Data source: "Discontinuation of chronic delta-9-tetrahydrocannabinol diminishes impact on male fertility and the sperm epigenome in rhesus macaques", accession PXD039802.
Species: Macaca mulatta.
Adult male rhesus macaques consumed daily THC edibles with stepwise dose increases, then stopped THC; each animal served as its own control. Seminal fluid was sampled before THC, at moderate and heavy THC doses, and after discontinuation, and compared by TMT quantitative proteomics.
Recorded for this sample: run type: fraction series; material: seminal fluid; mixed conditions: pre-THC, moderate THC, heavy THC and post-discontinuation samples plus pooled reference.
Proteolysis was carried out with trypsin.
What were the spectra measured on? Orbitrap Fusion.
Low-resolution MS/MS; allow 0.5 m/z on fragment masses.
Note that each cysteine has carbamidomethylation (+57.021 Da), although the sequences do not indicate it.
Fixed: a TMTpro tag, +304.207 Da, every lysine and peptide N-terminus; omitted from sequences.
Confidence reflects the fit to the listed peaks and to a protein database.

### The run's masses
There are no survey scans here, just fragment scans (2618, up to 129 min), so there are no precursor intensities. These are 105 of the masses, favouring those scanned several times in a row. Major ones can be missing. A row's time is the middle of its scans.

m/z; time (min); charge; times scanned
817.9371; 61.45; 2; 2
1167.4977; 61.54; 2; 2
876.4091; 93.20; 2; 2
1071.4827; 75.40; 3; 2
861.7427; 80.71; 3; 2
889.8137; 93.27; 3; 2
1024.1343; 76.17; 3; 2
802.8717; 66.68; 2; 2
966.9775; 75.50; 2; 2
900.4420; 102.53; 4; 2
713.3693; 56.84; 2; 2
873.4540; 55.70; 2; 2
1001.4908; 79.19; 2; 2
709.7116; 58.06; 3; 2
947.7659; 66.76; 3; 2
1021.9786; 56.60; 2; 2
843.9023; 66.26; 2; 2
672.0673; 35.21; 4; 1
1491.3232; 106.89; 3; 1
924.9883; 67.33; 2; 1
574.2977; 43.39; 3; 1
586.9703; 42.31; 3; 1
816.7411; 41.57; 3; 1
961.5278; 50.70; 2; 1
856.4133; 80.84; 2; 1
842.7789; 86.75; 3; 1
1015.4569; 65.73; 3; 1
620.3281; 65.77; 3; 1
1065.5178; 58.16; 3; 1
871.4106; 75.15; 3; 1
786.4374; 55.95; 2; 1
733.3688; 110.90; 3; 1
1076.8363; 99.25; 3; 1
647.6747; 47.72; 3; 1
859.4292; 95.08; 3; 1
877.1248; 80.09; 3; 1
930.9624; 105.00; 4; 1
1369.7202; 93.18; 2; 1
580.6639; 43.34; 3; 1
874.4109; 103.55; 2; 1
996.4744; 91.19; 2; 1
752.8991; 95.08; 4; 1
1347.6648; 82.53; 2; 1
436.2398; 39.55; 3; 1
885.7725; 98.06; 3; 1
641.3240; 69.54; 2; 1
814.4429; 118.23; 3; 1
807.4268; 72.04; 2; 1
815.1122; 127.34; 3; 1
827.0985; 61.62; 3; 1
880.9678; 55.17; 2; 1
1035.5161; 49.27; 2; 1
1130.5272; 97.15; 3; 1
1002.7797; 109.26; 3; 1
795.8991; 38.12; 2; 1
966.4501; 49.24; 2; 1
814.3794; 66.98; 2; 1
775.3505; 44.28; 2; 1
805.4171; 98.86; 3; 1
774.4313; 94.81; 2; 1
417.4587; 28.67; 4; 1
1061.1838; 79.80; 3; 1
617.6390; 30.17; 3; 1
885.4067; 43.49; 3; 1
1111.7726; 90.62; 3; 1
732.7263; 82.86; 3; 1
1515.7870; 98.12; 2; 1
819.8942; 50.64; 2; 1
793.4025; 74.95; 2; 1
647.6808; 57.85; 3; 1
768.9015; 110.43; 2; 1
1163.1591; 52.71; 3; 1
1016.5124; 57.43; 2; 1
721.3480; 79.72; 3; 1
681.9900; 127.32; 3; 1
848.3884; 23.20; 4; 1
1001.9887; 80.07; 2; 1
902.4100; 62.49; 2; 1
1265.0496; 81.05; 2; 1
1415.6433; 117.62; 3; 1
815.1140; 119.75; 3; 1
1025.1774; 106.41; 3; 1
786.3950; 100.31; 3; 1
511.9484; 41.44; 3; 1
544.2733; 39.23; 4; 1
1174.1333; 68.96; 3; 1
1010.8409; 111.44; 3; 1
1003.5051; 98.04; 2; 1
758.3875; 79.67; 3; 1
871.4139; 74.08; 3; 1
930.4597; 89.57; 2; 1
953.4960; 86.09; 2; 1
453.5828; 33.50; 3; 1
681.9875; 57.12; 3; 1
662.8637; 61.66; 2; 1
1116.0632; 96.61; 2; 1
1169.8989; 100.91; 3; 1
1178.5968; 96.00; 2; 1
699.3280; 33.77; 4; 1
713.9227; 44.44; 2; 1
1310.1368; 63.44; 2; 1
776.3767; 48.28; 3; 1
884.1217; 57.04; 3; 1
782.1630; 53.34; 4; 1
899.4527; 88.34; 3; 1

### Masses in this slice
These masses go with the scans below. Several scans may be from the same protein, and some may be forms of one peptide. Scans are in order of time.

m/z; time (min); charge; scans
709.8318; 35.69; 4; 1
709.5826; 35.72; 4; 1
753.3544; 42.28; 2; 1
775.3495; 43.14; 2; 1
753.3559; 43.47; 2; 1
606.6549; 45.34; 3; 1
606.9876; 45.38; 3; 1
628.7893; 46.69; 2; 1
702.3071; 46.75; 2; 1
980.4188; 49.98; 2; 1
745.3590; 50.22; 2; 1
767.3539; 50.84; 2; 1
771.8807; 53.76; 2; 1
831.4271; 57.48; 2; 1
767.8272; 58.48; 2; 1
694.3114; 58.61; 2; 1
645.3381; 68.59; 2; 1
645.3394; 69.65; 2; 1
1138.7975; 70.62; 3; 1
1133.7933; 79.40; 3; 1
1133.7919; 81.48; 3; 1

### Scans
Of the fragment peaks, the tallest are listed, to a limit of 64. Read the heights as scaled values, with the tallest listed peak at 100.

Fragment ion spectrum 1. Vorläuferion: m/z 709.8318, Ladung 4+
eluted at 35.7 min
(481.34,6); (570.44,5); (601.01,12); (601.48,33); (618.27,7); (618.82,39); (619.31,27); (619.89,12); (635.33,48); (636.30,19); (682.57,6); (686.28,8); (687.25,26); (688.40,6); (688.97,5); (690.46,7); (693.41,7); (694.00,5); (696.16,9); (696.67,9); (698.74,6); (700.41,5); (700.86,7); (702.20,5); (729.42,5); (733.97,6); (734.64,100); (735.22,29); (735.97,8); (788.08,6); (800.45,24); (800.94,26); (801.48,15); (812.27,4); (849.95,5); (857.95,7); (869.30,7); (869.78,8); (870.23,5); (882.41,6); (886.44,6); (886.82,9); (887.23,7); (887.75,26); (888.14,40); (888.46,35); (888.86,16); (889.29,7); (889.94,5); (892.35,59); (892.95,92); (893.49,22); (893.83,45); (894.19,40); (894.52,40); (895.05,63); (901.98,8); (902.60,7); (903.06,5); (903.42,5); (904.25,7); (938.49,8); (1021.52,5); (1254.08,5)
Ranking: {"NQREECDCGSLKDCANDR isolated at M+1": 0.60}
Explained peaks: y5 = 635.33, y11++ = 800.45, y12++ = 857.95, b7++ = 618.82, b12+++ = 696.16, b13+++ = 734.64, b17+++ = 888.14, y5-NH3 = 618.27, y5 M+1 = 636.30

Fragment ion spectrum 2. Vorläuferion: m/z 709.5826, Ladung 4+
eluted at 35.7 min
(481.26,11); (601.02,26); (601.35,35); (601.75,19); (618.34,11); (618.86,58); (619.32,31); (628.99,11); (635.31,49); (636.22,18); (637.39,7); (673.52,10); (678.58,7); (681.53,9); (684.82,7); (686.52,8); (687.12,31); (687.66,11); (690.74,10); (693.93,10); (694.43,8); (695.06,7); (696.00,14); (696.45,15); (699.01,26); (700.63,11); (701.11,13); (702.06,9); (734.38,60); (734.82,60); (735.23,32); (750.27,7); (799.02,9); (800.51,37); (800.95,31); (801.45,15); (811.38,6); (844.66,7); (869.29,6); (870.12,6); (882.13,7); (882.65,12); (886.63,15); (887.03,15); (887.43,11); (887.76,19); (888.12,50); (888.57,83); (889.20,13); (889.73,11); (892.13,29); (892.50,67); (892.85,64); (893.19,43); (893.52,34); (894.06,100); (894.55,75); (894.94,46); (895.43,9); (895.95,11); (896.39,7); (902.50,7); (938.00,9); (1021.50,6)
Ranking: {"NQREECDCGSLKDCANDR": 0.40}
Explained peaks: y5 = 635.31, y6 = 750.27, y11++ = 800.51, y13++ = 938.00, b5++ = 481.26, b7++ = 618.86, b8++ = 699.01, b3-NH3 = 686.52, y5 M+1 = 636.22

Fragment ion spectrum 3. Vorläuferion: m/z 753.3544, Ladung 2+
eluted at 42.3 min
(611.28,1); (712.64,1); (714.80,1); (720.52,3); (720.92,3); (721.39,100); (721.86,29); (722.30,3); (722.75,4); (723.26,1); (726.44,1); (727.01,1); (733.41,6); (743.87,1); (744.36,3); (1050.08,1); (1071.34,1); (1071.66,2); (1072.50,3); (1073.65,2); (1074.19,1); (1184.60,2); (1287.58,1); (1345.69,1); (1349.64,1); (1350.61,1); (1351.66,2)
Ranking: {"EYCNAEIM[Oxidation]R": 0.90}
Explained peaks: y8 = 1072.50, prec-H2O++ = 744.36, y8 M+1 = 1073.65

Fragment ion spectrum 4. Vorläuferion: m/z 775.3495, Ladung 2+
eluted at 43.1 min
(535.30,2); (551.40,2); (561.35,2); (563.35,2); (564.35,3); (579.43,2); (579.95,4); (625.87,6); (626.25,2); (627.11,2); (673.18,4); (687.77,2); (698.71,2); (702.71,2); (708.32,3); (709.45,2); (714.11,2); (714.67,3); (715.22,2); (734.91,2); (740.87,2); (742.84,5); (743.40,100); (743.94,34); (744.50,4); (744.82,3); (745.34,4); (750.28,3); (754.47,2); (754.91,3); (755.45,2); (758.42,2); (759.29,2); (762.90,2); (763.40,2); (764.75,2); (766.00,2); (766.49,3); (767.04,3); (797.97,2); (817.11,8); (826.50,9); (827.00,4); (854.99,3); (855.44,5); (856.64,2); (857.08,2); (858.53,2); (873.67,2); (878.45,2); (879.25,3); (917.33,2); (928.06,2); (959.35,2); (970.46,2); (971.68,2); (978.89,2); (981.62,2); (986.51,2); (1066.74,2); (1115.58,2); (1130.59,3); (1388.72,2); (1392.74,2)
Ranking: {"DYCNEEIM[Oxidation]R": 0.85}
Explained peaks: y4 = 564.35, y8 = 1130.59, b3 = 743.40, b5 = 986.51, b6 = 1115.58

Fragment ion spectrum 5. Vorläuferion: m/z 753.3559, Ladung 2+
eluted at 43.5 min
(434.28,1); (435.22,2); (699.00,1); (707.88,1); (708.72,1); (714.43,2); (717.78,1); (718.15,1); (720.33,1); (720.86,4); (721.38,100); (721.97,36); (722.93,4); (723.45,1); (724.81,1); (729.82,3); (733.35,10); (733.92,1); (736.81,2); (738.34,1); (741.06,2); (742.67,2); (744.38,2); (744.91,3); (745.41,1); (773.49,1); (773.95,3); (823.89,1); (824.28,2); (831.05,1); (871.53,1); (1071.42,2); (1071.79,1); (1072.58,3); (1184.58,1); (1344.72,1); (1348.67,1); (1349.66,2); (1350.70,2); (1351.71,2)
Ranking: {"EYCNAEIM[Oxidation]R": 0.90}
Explained peaks: y8 = 1072.58, prec-H2O++ = 744.38

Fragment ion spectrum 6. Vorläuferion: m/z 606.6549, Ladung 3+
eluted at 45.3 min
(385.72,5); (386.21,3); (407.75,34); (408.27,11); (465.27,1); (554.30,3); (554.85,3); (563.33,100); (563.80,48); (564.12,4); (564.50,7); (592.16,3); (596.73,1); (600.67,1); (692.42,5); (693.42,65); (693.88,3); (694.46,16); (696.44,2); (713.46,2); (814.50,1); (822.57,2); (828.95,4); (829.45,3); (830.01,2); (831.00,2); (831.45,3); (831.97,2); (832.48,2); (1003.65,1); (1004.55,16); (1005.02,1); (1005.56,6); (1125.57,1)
Ranking: {"CLDPVDTPSPTRR": 0.90}
Explained peaks: y6 = 713.46, y7 = 814.50, y7++ = 407.75, y10 = 1125.57, y10++ = 563.33, b3 = 693.42, b6 = 1004.55, b10++ = 693.88, b12++ = 822.57, y10-H2O++ = 554.30

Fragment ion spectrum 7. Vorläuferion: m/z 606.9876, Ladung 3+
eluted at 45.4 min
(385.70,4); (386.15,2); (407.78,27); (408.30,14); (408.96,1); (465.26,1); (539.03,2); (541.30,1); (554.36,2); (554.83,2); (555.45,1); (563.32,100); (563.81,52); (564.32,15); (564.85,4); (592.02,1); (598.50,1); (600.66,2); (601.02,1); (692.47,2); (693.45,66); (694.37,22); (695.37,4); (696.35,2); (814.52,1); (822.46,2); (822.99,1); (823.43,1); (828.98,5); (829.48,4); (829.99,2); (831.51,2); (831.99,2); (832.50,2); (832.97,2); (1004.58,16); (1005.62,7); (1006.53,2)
Ranking: {"CLDPVDTPSPTRR isolated at M+1": 0.75}
Explained peaks: y7++ = 407.78, y10++ = 563.32, b3 = 693.45, b6 = 1004.58, y10-H2O++ = 554.36, b3 M+1 = 694.37, b6 M+1 = 1005.62

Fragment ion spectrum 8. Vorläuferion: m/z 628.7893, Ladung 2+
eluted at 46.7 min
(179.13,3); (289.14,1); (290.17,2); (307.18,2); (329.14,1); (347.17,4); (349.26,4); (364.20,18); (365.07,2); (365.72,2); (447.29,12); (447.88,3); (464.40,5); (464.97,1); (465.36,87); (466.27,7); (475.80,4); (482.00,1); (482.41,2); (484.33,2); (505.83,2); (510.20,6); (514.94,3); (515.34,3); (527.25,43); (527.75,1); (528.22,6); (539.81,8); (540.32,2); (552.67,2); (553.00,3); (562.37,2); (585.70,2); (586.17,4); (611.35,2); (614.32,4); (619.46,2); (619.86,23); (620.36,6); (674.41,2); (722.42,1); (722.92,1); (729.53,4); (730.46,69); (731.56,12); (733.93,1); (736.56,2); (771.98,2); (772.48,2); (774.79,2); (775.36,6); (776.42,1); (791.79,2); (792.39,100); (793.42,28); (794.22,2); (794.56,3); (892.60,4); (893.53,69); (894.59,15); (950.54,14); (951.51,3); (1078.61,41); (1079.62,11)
Ranking: {"CPPAYGQC": 0.99}
Explained peaks: y1 = 179.13, y2 = 307.18, y3 = 364.20, y4 = 527.25, y7 = 792.39, b1 = 465.36, b2 = 562.37, b4 = 730.46, b5 = 893.53, b6 = 950.54, b7 = 1078.61, y2-NH3 = 290.17, y3-NH3 = 347.17, y4-NH3 = 510.20, y7-NH3 = 775.36, prec-H2O++ = 619.86, y3 M+1 = 365.07, b1 M+1 = 466.27, b4 M+1 = 731.56, y7-NH3 M+1 = 776.42, y7 M+1 = 793.42, b5 M+1 = 894.59, b6 M+1 = 951.51, b7 M+1 = 1079.62

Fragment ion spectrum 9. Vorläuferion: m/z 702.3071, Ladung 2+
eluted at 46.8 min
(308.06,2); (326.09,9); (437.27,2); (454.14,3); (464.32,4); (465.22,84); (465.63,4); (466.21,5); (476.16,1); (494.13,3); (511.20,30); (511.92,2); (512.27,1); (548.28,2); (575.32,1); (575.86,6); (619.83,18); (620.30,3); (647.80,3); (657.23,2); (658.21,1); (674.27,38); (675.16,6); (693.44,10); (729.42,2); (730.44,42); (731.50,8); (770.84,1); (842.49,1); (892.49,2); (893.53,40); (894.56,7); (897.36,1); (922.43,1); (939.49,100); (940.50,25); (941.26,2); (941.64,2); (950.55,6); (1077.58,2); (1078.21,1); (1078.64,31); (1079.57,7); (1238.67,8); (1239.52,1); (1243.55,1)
Against scan 8, this peptide measures about 147.04 Da heavier. Shared peaks include scan 8's b1, b4, b5, b6 and b7. Shifted by that mass: scan 8's y1 to 326.09 (y2 here), y2 to 454.14 (y3 here), y3 to 511.20 (y4 here), y4 to 674.27 (y5 here), y7 to 939.49 (y8 here).
Ranking: {"CPPAYGQCM[Oxidation]": 0.99}
Explained peaks: y2 = 326.09, y3 = 454.14, y4 = 511.20, y5 = 674.27, y8 = 939.49, b1 = 465.22, b4 = 730.44, b5 = 893.53, b6 = 950.55, b7 = 1078.64, b8 = 1238.67, y4-NH3 = 494.13, y5-NH3 = 657.23, prec-H2O++ = 693.44, y5-NH3 M+1 = 658.21, y5 M+1 = 675.16, b4 M+1 = 731.50, b5 M+1 = 894.56, y8 M+1 = 940.50, b7 M+1 = 1079.57, b8 M+1 = 1239.52

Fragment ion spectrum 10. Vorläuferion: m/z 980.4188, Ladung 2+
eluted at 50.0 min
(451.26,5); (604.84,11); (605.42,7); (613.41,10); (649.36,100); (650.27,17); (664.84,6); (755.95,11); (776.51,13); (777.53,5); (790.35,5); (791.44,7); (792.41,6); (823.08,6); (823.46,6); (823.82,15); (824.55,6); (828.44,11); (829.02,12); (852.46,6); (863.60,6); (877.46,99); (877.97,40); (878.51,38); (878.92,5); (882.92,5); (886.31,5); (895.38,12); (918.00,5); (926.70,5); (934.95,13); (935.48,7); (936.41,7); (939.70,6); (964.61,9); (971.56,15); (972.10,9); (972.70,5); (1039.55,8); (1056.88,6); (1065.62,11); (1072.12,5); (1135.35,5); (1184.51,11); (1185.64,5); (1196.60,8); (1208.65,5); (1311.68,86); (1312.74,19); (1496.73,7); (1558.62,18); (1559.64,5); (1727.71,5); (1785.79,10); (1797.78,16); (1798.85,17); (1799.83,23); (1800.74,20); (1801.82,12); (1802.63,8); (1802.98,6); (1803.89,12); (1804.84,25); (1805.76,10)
Ranking: {"PPNYCEMDGQCER": 0.99}
Explained peaks: y5 = 649.36, y7 = 895.38, y9 = 1184.51, y12 = 1558.62, b3 = 613.41, b4 = 776.51, b6 = 1065.62, b7 = 1196.60, b8 = 1311.68, b10 = 1496.73, b12 = 1785.79, prec-H2O++ = 971.56, y5 M+1 = 650.27, b4 M+1 = 777.53, y9 M+1 = 1185.64, b8 M+1 = 1312.74, y12 M+1 = 1559.64

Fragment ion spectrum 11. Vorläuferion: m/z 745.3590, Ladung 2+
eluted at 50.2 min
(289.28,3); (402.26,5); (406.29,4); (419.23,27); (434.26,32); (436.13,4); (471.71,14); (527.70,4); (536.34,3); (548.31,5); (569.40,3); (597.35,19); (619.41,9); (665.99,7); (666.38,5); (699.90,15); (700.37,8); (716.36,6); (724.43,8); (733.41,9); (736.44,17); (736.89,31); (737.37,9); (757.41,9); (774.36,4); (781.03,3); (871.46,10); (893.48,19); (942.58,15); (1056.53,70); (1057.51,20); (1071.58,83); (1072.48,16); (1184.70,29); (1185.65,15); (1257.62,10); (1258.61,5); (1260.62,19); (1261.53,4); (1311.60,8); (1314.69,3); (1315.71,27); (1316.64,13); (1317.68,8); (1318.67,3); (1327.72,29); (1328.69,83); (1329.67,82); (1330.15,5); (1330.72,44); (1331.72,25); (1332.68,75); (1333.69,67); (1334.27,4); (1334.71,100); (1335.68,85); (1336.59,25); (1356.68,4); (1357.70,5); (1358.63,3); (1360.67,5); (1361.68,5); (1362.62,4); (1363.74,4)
Ranking: {"EYCNAEIMR": 0.99}
Explained peaks: y3 = 419.23, y4 = 548.31, y5 = 619.41, y6 = 733.41, y7 = 893.48, y8 = 1056.53, b1 = 434.26, b2 = 597.35, b3 = 757.41, b4 = 871.46, b5 = 942.58, b6 = 1071.58, b7 = 1184.70, b8 = 1315.71, y2-NH3 = 289.28, y3-NH3 = 402.26, y6-NH3 = 716.36, a1 = 406.29, a2 = 569.40, prec-H2O++ = 736.44, y8 M+1 = 1057.51, b6 M+1 = 1072.48, b7 M+1 = 1185.65, b8 M+1 = 1316.64

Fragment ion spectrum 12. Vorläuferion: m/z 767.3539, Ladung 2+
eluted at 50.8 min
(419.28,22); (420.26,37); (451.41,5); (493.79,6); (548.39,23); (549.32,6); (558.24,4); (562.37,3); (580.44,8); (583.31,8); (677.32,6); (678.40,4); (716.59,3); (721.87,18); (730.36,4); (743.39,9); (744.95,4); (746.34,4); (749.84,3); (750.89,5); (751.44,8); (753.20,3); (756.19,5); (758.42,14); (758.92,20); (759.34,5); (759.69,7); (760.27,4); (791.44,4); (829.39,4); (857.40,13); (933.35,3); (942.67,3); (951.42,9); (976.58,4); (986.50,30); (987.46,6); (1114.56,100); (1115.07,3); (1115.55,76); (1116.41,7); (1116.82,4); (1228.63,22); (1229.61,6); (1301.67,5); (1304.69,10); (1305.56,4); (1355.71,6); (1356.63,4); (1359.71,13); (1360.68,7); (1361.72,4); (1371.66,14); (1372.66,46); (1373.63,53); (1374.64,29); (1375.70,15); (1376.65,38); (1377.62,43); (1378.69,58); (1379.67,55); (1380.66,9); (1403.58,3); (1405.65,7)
Against scan 4, this peptide measures about 15.99 Da lighter. Recurring here: scan 4's b3 and b5. Shifted by that mass: scan 4's y4 to 548.39, y8 to 1114.56.
Ranking: {"DYCNEEIMR": 0.99}
Explained peaks: y3 = 419.28, y4 = 548.39, y5 = 677.32, y6 = 791.44, y7 = 951.42, y8 = 1114.56, b1 = 420.26, b2 = 583.31, b3 = 743.39, b4 = 857.40, b5 = 986.50, b7 = 1228.63, b8 = 1359.71, prec-H2O++ = 758.42, y4 M+1 = 549.32, b5 M+1 = 987.46, b7 M+1 = 1229.61, b8 M+1 = 1360.68

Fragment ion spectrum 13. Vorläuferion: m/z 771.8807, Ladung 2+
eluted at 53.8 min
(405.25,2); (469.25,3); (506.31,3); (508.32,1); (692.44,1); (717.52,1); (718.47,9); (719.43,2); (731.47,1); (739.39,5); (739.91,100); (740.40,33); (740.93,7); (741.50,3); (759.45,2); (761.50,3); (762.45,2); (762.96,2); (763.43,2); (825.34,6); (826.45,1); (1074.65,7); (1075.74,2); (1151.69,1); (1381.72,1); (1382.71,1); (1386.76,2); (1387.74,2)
Ranking: {"SNPDIQDFM[Oxidation]R": 0.90}
Explained peaks: y3 = 469.25, y6 = 825.34, b2 = 506.31, b4 = 718.47, b7 = 1074.65, prec-H2O++ = 762.96, b4 M+1 = 719.43, y6 M+1 = 826.45, b7 M+1 = 1075.74

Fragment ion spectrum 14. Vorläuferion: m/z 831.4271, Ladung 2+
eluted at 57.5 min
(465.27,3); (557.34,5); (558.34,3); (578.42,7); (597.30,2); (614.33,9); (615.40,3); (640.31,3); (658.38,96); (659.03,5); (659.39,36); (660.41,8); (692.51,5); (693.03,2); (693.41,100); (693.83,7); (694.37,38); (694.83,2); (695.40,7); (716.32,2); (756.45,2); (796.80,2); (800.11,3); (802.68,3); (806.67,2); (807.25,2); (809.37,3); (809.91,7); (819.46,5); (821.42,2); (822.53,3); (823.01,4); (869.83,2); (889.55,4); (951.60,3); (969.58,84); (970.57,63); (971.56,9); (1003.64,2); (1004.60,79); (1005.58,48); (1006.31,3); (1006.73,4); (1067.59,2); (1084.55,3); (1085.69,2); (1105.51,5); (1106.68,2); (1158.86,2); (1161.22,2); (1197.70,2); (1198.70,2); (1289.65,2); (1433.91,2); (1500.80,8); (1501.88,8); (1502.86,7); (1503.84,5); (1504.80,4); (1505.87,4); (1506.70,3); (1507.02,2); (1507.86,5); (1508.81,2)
Relative to scan 6, the neutral mass is about 156.10 Da lighter. Shared peaks include that scan's b3 and b6. Shifted by that mass: scan 6's y6 to 557.34 (y5 here), y7 to 658.38 (y6 here), y10 to 969.58 (y9 here).
Ranking: {"CLDPVDTPSPTR": 0.99}
Explained peaks: y5 = 557.34, y6 = 658.38, y9 = 969.58, y10 = 1084.55, b1 = 465.27, b2 = 578.42, b3 = 693.41, b5 = 889.55, b6 = 1004.60, b7 = 1105.51, b9 = 1289.65, y6-H2O = 640.31, y9-H2O = 951.60, prec-H2O++ = 822.53, y9 M+1 = 970.57, b6 M+1 = 1005.58, y10 M+1 = 1085.69, b7 M+1 = 1106.68

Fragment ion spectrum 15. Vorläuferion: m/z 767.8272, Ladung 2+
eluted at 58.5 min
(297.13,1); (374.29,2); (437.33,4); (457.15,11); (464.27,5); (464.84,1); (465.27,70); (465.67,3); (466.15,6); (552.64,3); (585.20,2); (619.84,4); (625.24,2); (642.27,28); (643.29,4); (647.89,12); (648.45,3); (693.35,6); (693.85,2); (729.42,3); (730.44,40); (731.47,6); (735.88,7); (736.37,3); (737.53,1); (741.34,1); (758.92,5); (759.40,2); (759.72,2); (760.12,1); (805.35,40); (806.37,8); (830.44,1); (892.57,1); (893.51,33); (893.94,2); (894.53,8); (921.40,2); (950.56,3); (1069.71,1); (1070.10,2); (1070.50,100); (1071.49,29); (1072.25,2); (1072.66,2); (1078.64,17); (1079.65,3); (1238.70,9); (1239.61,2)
Relative to scan 9, the neutral mass is about 131.04 Da heavier. Shared peaks include that scan's b1, b4, b5, b6, b7 and b8. Shifted by that mass: scan 9's y2 to 457.15 (y3 here), y3 to 585.20 (y4 here), y4 to 642.27 (y5 here), y5 to 805.35 (y6 here), y8 to 1070.50 (y9 here).
Ranking: {"CPPAYGQCM[Oxidation]M": 0.85, "CPPAYGQCMM[Oxidation]": 0.10}
Explained peaks, taking the likeliest candidate: y2 = 297.13, y3 = 457.15, y4 = 585.20, y5 = 642.27, y6 = 805.35, y9 = 1070.50, b1 = 465.27, b4 = 730.44, b5 = 893.51, b6 = 950.56, b7 = 1078.64, b8 = 1238.70, y5-NH3 = 625.24, a1 = 437.33, prec-H2O++ = 758.92, y5 M+1 = 643.29, b4 M+1 = 731.47, y6 M+1 = 806.37, y9 M+1 = 1071.49, b7 M+1 = 1079.65, b8 M+1 = 1239.61

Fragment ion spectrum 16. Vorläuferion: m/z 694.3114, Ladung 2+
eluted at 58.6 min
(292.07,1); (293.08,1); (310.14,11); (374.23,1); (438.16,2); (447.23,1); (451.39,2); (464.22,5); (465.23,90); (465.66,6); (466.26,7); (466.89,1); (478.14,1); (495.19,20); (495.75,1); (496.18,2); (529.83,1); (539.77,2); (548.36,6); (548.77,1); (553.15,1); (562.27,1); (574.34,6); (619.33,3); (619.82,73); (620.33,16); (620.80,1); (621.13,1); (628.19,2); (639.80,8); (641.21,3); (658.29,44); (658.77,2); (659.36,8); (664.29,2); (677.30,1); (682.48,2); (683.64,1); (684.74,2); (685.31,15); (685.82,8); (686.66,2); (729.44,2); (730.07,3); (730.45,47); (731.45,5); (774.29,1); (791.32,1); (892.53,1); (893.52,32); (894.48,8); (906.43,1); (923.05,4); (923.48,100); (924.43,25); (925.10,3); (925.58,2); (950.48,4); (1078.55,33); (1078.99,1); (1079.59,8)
Against scan 9, the neutral mass is about 15.99 Da lighter. Shared peaks include scan 9's b1, b4, b5, b6 and b7. Shifted by that mass: scan 9's y2 to 310.14, y4 to 495.19, y5 to 658.29, y8 to 923.48.
Ranking: {"CPPAYGQCM": 0.99}
Explained peaks: y2 = 310.14, y4 = 495.19, y5 = 658.29, y6 = 729.44, y8 = 923.48, b1 = 465.23, b3 = 659.36, b4 = 730.45, b5 = 893.52, b6 = 950.48, b7 = 1078.55, y5-NH3 = 641.21, prec-H2O++ = 685.31, b4 M+1 = 731.45, b5 M+1 = 894.48, y8 M+1 = 924.43

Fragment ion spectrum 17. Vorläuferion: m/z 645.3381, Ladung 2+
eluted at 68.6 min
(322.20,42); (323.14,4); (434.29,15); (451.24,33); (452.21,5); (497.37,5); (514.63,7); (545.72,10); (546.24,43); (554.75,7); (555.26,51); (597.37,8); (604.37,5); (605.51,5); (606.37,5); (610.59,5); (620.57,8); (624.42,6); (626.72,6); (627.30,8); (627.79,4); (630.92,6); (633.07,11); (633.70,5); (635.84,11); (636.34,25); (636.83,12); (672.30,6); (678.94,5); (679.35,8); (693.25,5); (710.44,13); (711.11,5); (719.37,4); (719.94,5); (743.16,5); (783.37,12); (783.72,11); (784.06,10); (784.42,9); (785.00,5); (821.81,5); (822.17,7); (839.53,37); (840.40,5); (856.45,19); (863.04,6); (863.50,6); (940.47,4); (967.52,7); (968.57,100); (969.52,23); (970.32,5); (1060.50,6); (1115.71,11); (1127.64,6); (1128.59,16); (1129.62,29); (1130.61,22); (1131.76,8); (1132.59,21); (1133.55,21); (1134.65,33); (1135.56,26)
Ranking: {"EYLEEFR": 0.98}
Explained peaks: y2 = 322.20, y3 = 451.24, y6 = 856.45, b1 = 434.29, b2 = 597.37, b3 = 710.44, b4 = 839.53, b5 = 968.57, b6 = 1115.71, prec-H2O++ = 636.34, y3 M+1 = 452.21, b4 M+1 = 840.40, b5 M+1 = 969.52

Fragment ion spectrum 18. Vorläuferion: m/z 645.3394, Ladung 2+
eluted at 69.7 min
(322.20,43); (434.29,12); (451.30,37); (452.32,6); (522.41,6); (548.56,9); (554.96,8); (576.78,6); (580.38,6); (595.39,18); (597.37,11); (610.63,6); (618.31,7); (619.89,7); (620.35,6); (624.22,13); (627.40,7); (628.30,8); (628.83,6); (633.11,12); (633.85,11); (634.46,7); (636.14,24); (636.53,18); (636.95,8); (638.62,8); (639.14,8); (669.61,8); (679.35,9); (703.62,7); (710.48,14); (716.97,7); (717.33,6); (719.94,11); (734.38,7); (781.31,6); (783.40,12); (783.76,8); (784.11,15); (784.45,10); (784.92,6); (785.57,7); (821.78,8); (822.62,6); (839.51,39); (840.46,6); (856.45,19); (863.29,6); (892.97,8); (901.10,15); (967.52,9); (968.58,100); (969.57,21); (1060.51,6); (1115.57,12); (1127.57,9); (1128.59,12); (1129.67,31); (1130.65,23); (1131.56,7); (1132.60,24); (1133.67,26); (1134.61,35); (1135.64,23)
Same precursor as scan 17. Recurring here: scan 17's b2, b3, b4, b5, b6, y2, y3 and y6.
Ranking: {"EYLEEFR": 0.98}
Explained peaks: y2 = 322.20, y3 = 451.30, y6 = 856.45, b1 = 434.29, b2 = 597.37, b3 = 710.48, b4 = 839.51, b5 = 968.58, b6 = 1115.57, prec-H2O++ = 636.53, y3 M+1 = 452.32, b4 M+1 = 840.46, b5 M+1 = 969.57

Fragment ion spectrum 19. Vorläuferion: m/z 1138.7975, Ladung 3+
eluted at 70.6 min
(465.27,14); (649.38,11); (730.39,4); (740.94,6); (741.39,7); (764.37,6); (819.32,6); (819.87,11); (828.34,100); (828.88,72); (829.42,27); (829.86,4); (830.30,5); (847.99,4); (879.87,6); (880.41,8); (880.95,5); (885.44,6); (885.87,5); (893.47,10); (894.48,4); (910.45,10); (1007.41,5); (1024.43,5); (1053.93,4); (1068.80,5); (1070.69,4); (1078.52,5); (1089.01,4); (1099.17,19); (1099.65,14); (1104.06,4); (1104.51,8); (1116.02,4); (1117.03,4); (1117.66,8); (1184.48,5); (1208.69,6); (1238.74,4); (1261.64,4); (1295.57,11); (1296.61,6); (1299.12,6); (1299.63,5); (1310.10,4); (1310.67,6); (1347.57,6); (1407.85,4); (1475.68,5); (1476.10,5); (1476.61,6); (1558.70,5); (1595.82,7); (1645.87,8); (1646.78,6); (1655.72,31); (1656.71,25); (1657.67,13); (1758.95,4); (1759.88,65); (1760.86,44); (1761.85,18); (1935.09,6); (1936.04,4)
Relative to scan 15, the neutral mass is about 1879.73 Da heavier. Shared peaks include scan 15's b1, b4, b5, b7 and b8.
Ranking: {"CPPAYGQCM[Oxidation]M[Oxidation]LNPPNYCEMDGQCER": 0.99}
Explained peaks: y5 = 649.38, y6 = 764.37, y8 = 1024.43, y9 = 1184.48, y10 = 1347.57, y12 = 1558.70, y13 = 1655.72, y13++ = 828.34, y14++ = 885.44, y17++ = 1089.01, y20++ = 1261.64, y24++ = 1475.68, b1 = 465.27, b4 = 730.39, b5 = 893.47, b7 = 1078.52, b8 = 1238.74, b11 = 1645.87, b12 = 1759.88, b12++ = 880.41, b16++ = 1116.02, y8-NH3 = 1007.41, b5 M+1 = 894.48, b11 M+1 = 1646.78, y13 M+1 = 1656.71, b12 M+1 = 1760.86

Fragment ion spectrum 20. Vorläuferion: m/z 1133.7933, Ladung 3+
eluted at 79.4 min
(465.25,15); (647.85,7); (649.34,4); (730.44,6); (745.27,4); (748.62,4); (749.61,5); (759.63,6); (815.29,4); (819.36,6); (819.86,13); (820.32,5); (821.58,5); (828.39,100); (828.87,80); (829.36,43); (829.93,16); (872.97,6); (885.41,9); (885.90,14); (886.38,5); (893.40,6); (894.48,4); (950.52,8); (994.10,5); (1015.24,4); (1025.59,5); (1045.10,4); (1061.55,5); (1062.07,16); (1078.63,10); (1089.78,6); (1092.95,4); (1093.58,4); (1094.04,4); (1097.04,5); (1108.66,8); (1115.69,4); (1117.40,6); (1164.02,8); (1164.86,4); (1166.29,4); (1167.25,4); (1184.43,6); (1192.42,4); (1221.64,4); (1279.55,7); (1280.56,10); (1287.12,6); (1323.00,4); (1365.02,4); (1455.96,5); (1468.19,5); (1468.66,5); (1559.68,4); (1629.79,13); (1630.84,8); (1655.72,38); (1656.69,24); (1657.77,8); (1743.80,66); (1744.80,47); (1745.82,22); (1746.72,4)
Ranking: {"CPPAYGQCM[Oxidation]MLN[Deamidated]PPNYCEMDGQCER": 0.45, "CPPAYGQCMM[Oxidation]LN[Deamidated]PPNYCEMDGQCER": 0.20, "CPPAYGQCM[Oxidation]MLNPPN[Deamidated]YCEMDGQCER": 0.20}
Explained peaks, taking the likeliest candidate: y5 = 649.34, y9 = 1184.43, y13 = 1655.72, y13++ = 828.39, y14++ = 885.90, y24++ = 1468.19, b1 = 465.25, b4 = 730.44, b5 = 893.40, b6 = 950.52, b7 = 1078.63, b11 = 1629.79, b12++ = 872.97, b16++ = 1108.66, y13-H2O++ = 819.36, b7-NH3 = 1061.55, b8-NH3 = 1221.64, b5 M+1 = 894.48, b11 M+1 = 1630.84, y13 M+1 = 1656.69

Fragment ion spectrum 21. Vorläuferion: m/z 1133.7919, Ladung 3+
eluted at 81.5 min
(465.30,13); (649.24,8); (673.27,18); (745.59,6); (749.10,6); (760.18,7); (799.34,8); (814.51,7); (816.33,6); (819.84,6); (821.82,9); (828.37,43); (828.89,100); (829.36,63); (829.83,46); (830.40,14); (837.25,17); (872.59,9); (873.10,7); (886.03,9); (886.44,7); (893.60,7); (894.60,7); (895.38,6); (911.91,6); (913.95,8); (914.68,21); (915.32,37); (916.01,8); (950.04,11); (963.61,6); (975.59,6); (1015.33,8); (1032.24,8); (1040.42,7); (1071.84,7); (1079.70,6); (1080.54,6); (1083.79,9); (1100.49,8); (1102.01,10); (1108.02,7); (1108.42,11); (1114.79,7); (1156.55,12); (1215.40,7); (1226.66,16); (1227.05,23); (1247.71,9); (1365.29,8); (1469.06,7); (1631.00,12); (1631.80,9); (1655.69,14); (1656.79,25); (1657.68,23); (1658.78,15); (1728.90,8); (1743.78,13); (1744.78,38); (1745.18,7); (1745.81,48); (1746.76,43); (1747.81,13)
Ranking: {"CPPAYGQ[Deamidated]CM[Oxidation]MLNPPNYCEMDGQCER": 0.35, "CPPAYGQCM[Oxidation]MLN[Deamidated]PPNYCEMDGQCER": 0.25, "CPPAYGQCM[Oxidation]MLNPPN[Deamidated]YCEMDGQCER": 0.10, "CPPAYGQCMM[Oxidation]LNPPN[Deamidated]YCEMDGQCER": 0.05}
Explained peaks, taking the likeliest candidate: y5 = 649.24, y13 = 1655.69, y13++ = 828.37, b1 = 465.30, b5 = 893.60, b7 = 1079.70, b12 = 1744.78, b12++ = 873.10, b16++ = 1108.42

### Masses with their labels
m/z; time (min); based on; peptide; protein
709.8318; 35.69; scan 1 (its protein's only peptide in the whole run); NQREECDCGSLKDCANDR isolated at M+1 (uncertain); Disintegrin and metalloproteinase domain-containing protein 20-like (A0A5F8A3L0), if the peptide is right (rests on one peptide)
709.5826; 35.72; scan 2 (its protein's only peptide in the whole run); NQREECDCGSLKDCANDR (only a guess); Disintegrin and metalloproteinase domain-containing protein 20-like (A0A5F8A3L0), if the peptide is right (rests on one peptide)
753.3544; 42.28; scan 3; EYCNAEIM[Oxidation]R; a variant or close relative of RNASE9
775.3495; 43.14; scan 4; DYCNEEIM[Oxidation]R; RNASE9
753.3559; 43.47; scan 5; EYCNAEIM[Oxidation]R; a variant or close relative of RNASE9
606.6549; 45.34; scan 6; CLDPVDTPSPTRR; SLPI
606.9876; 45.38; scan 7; CLDPVDTPSPTRR isolated at M+1 (uncertain); SLPI, if the peptide is right
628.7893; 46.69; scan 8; CPPAYGQC; SLPI
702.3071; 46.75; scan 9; CPPAYGQCM[Oxidation]; SLPI
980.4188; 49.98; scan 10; PPNYCEMDGQCER; SLPI
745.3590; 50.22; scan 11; EYCNAEIMR; a variant or close relative of RNASE9
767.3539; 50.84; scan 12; DYCNEEIMR; RNASE9
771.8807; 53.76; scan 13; SNPDIQDFM[Oxidation]R; HEXA
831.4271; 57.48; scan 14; CLDPVDTPSPTR; SLPI
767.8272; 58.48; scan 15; CPPAYGQCM[Oxidation]M (site uncertain); SLPI
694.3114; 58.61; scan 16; CPPAYGQCM; SLPI
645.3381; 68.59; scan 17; EYLEEFR; RNASE9
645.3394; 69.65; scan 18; EYLEEFR; RNASE9
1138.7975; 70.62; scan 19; CPPAYGQCM[Oxidation]M[Oxidation]LNPPNYCEMDGQCER; SLPI
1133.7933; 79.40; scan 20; CPPAYGQCM[Oxidation]MLN[Deamidated]PPNYCEMDGQCER (site uncertain); SLPI
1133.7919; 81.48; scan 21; CPPAYGQ[Deamidated]CM[Oxidation]MLNPPNYCEMDGQCER (only a guess); SLPI, if the peptide is right

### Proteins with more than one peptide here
- Scans 3, 4, 5, 11, 12, 17 and 18: 3 peptides of Inactive ribonuclease-like protein 9 (RNASE9, Q7YRH3) or of its close relatives.
- Scans 6, 8, 9, 10, 14, 15, 16, 19 and 20: 7 peptides of WAP four-disulfide core domain protein 5 (SLPI, A0A5F7ZQ54). These scans cover residues 72-84 and 89-113 of its 132 residues. Scans 7 and 21 may belong here too.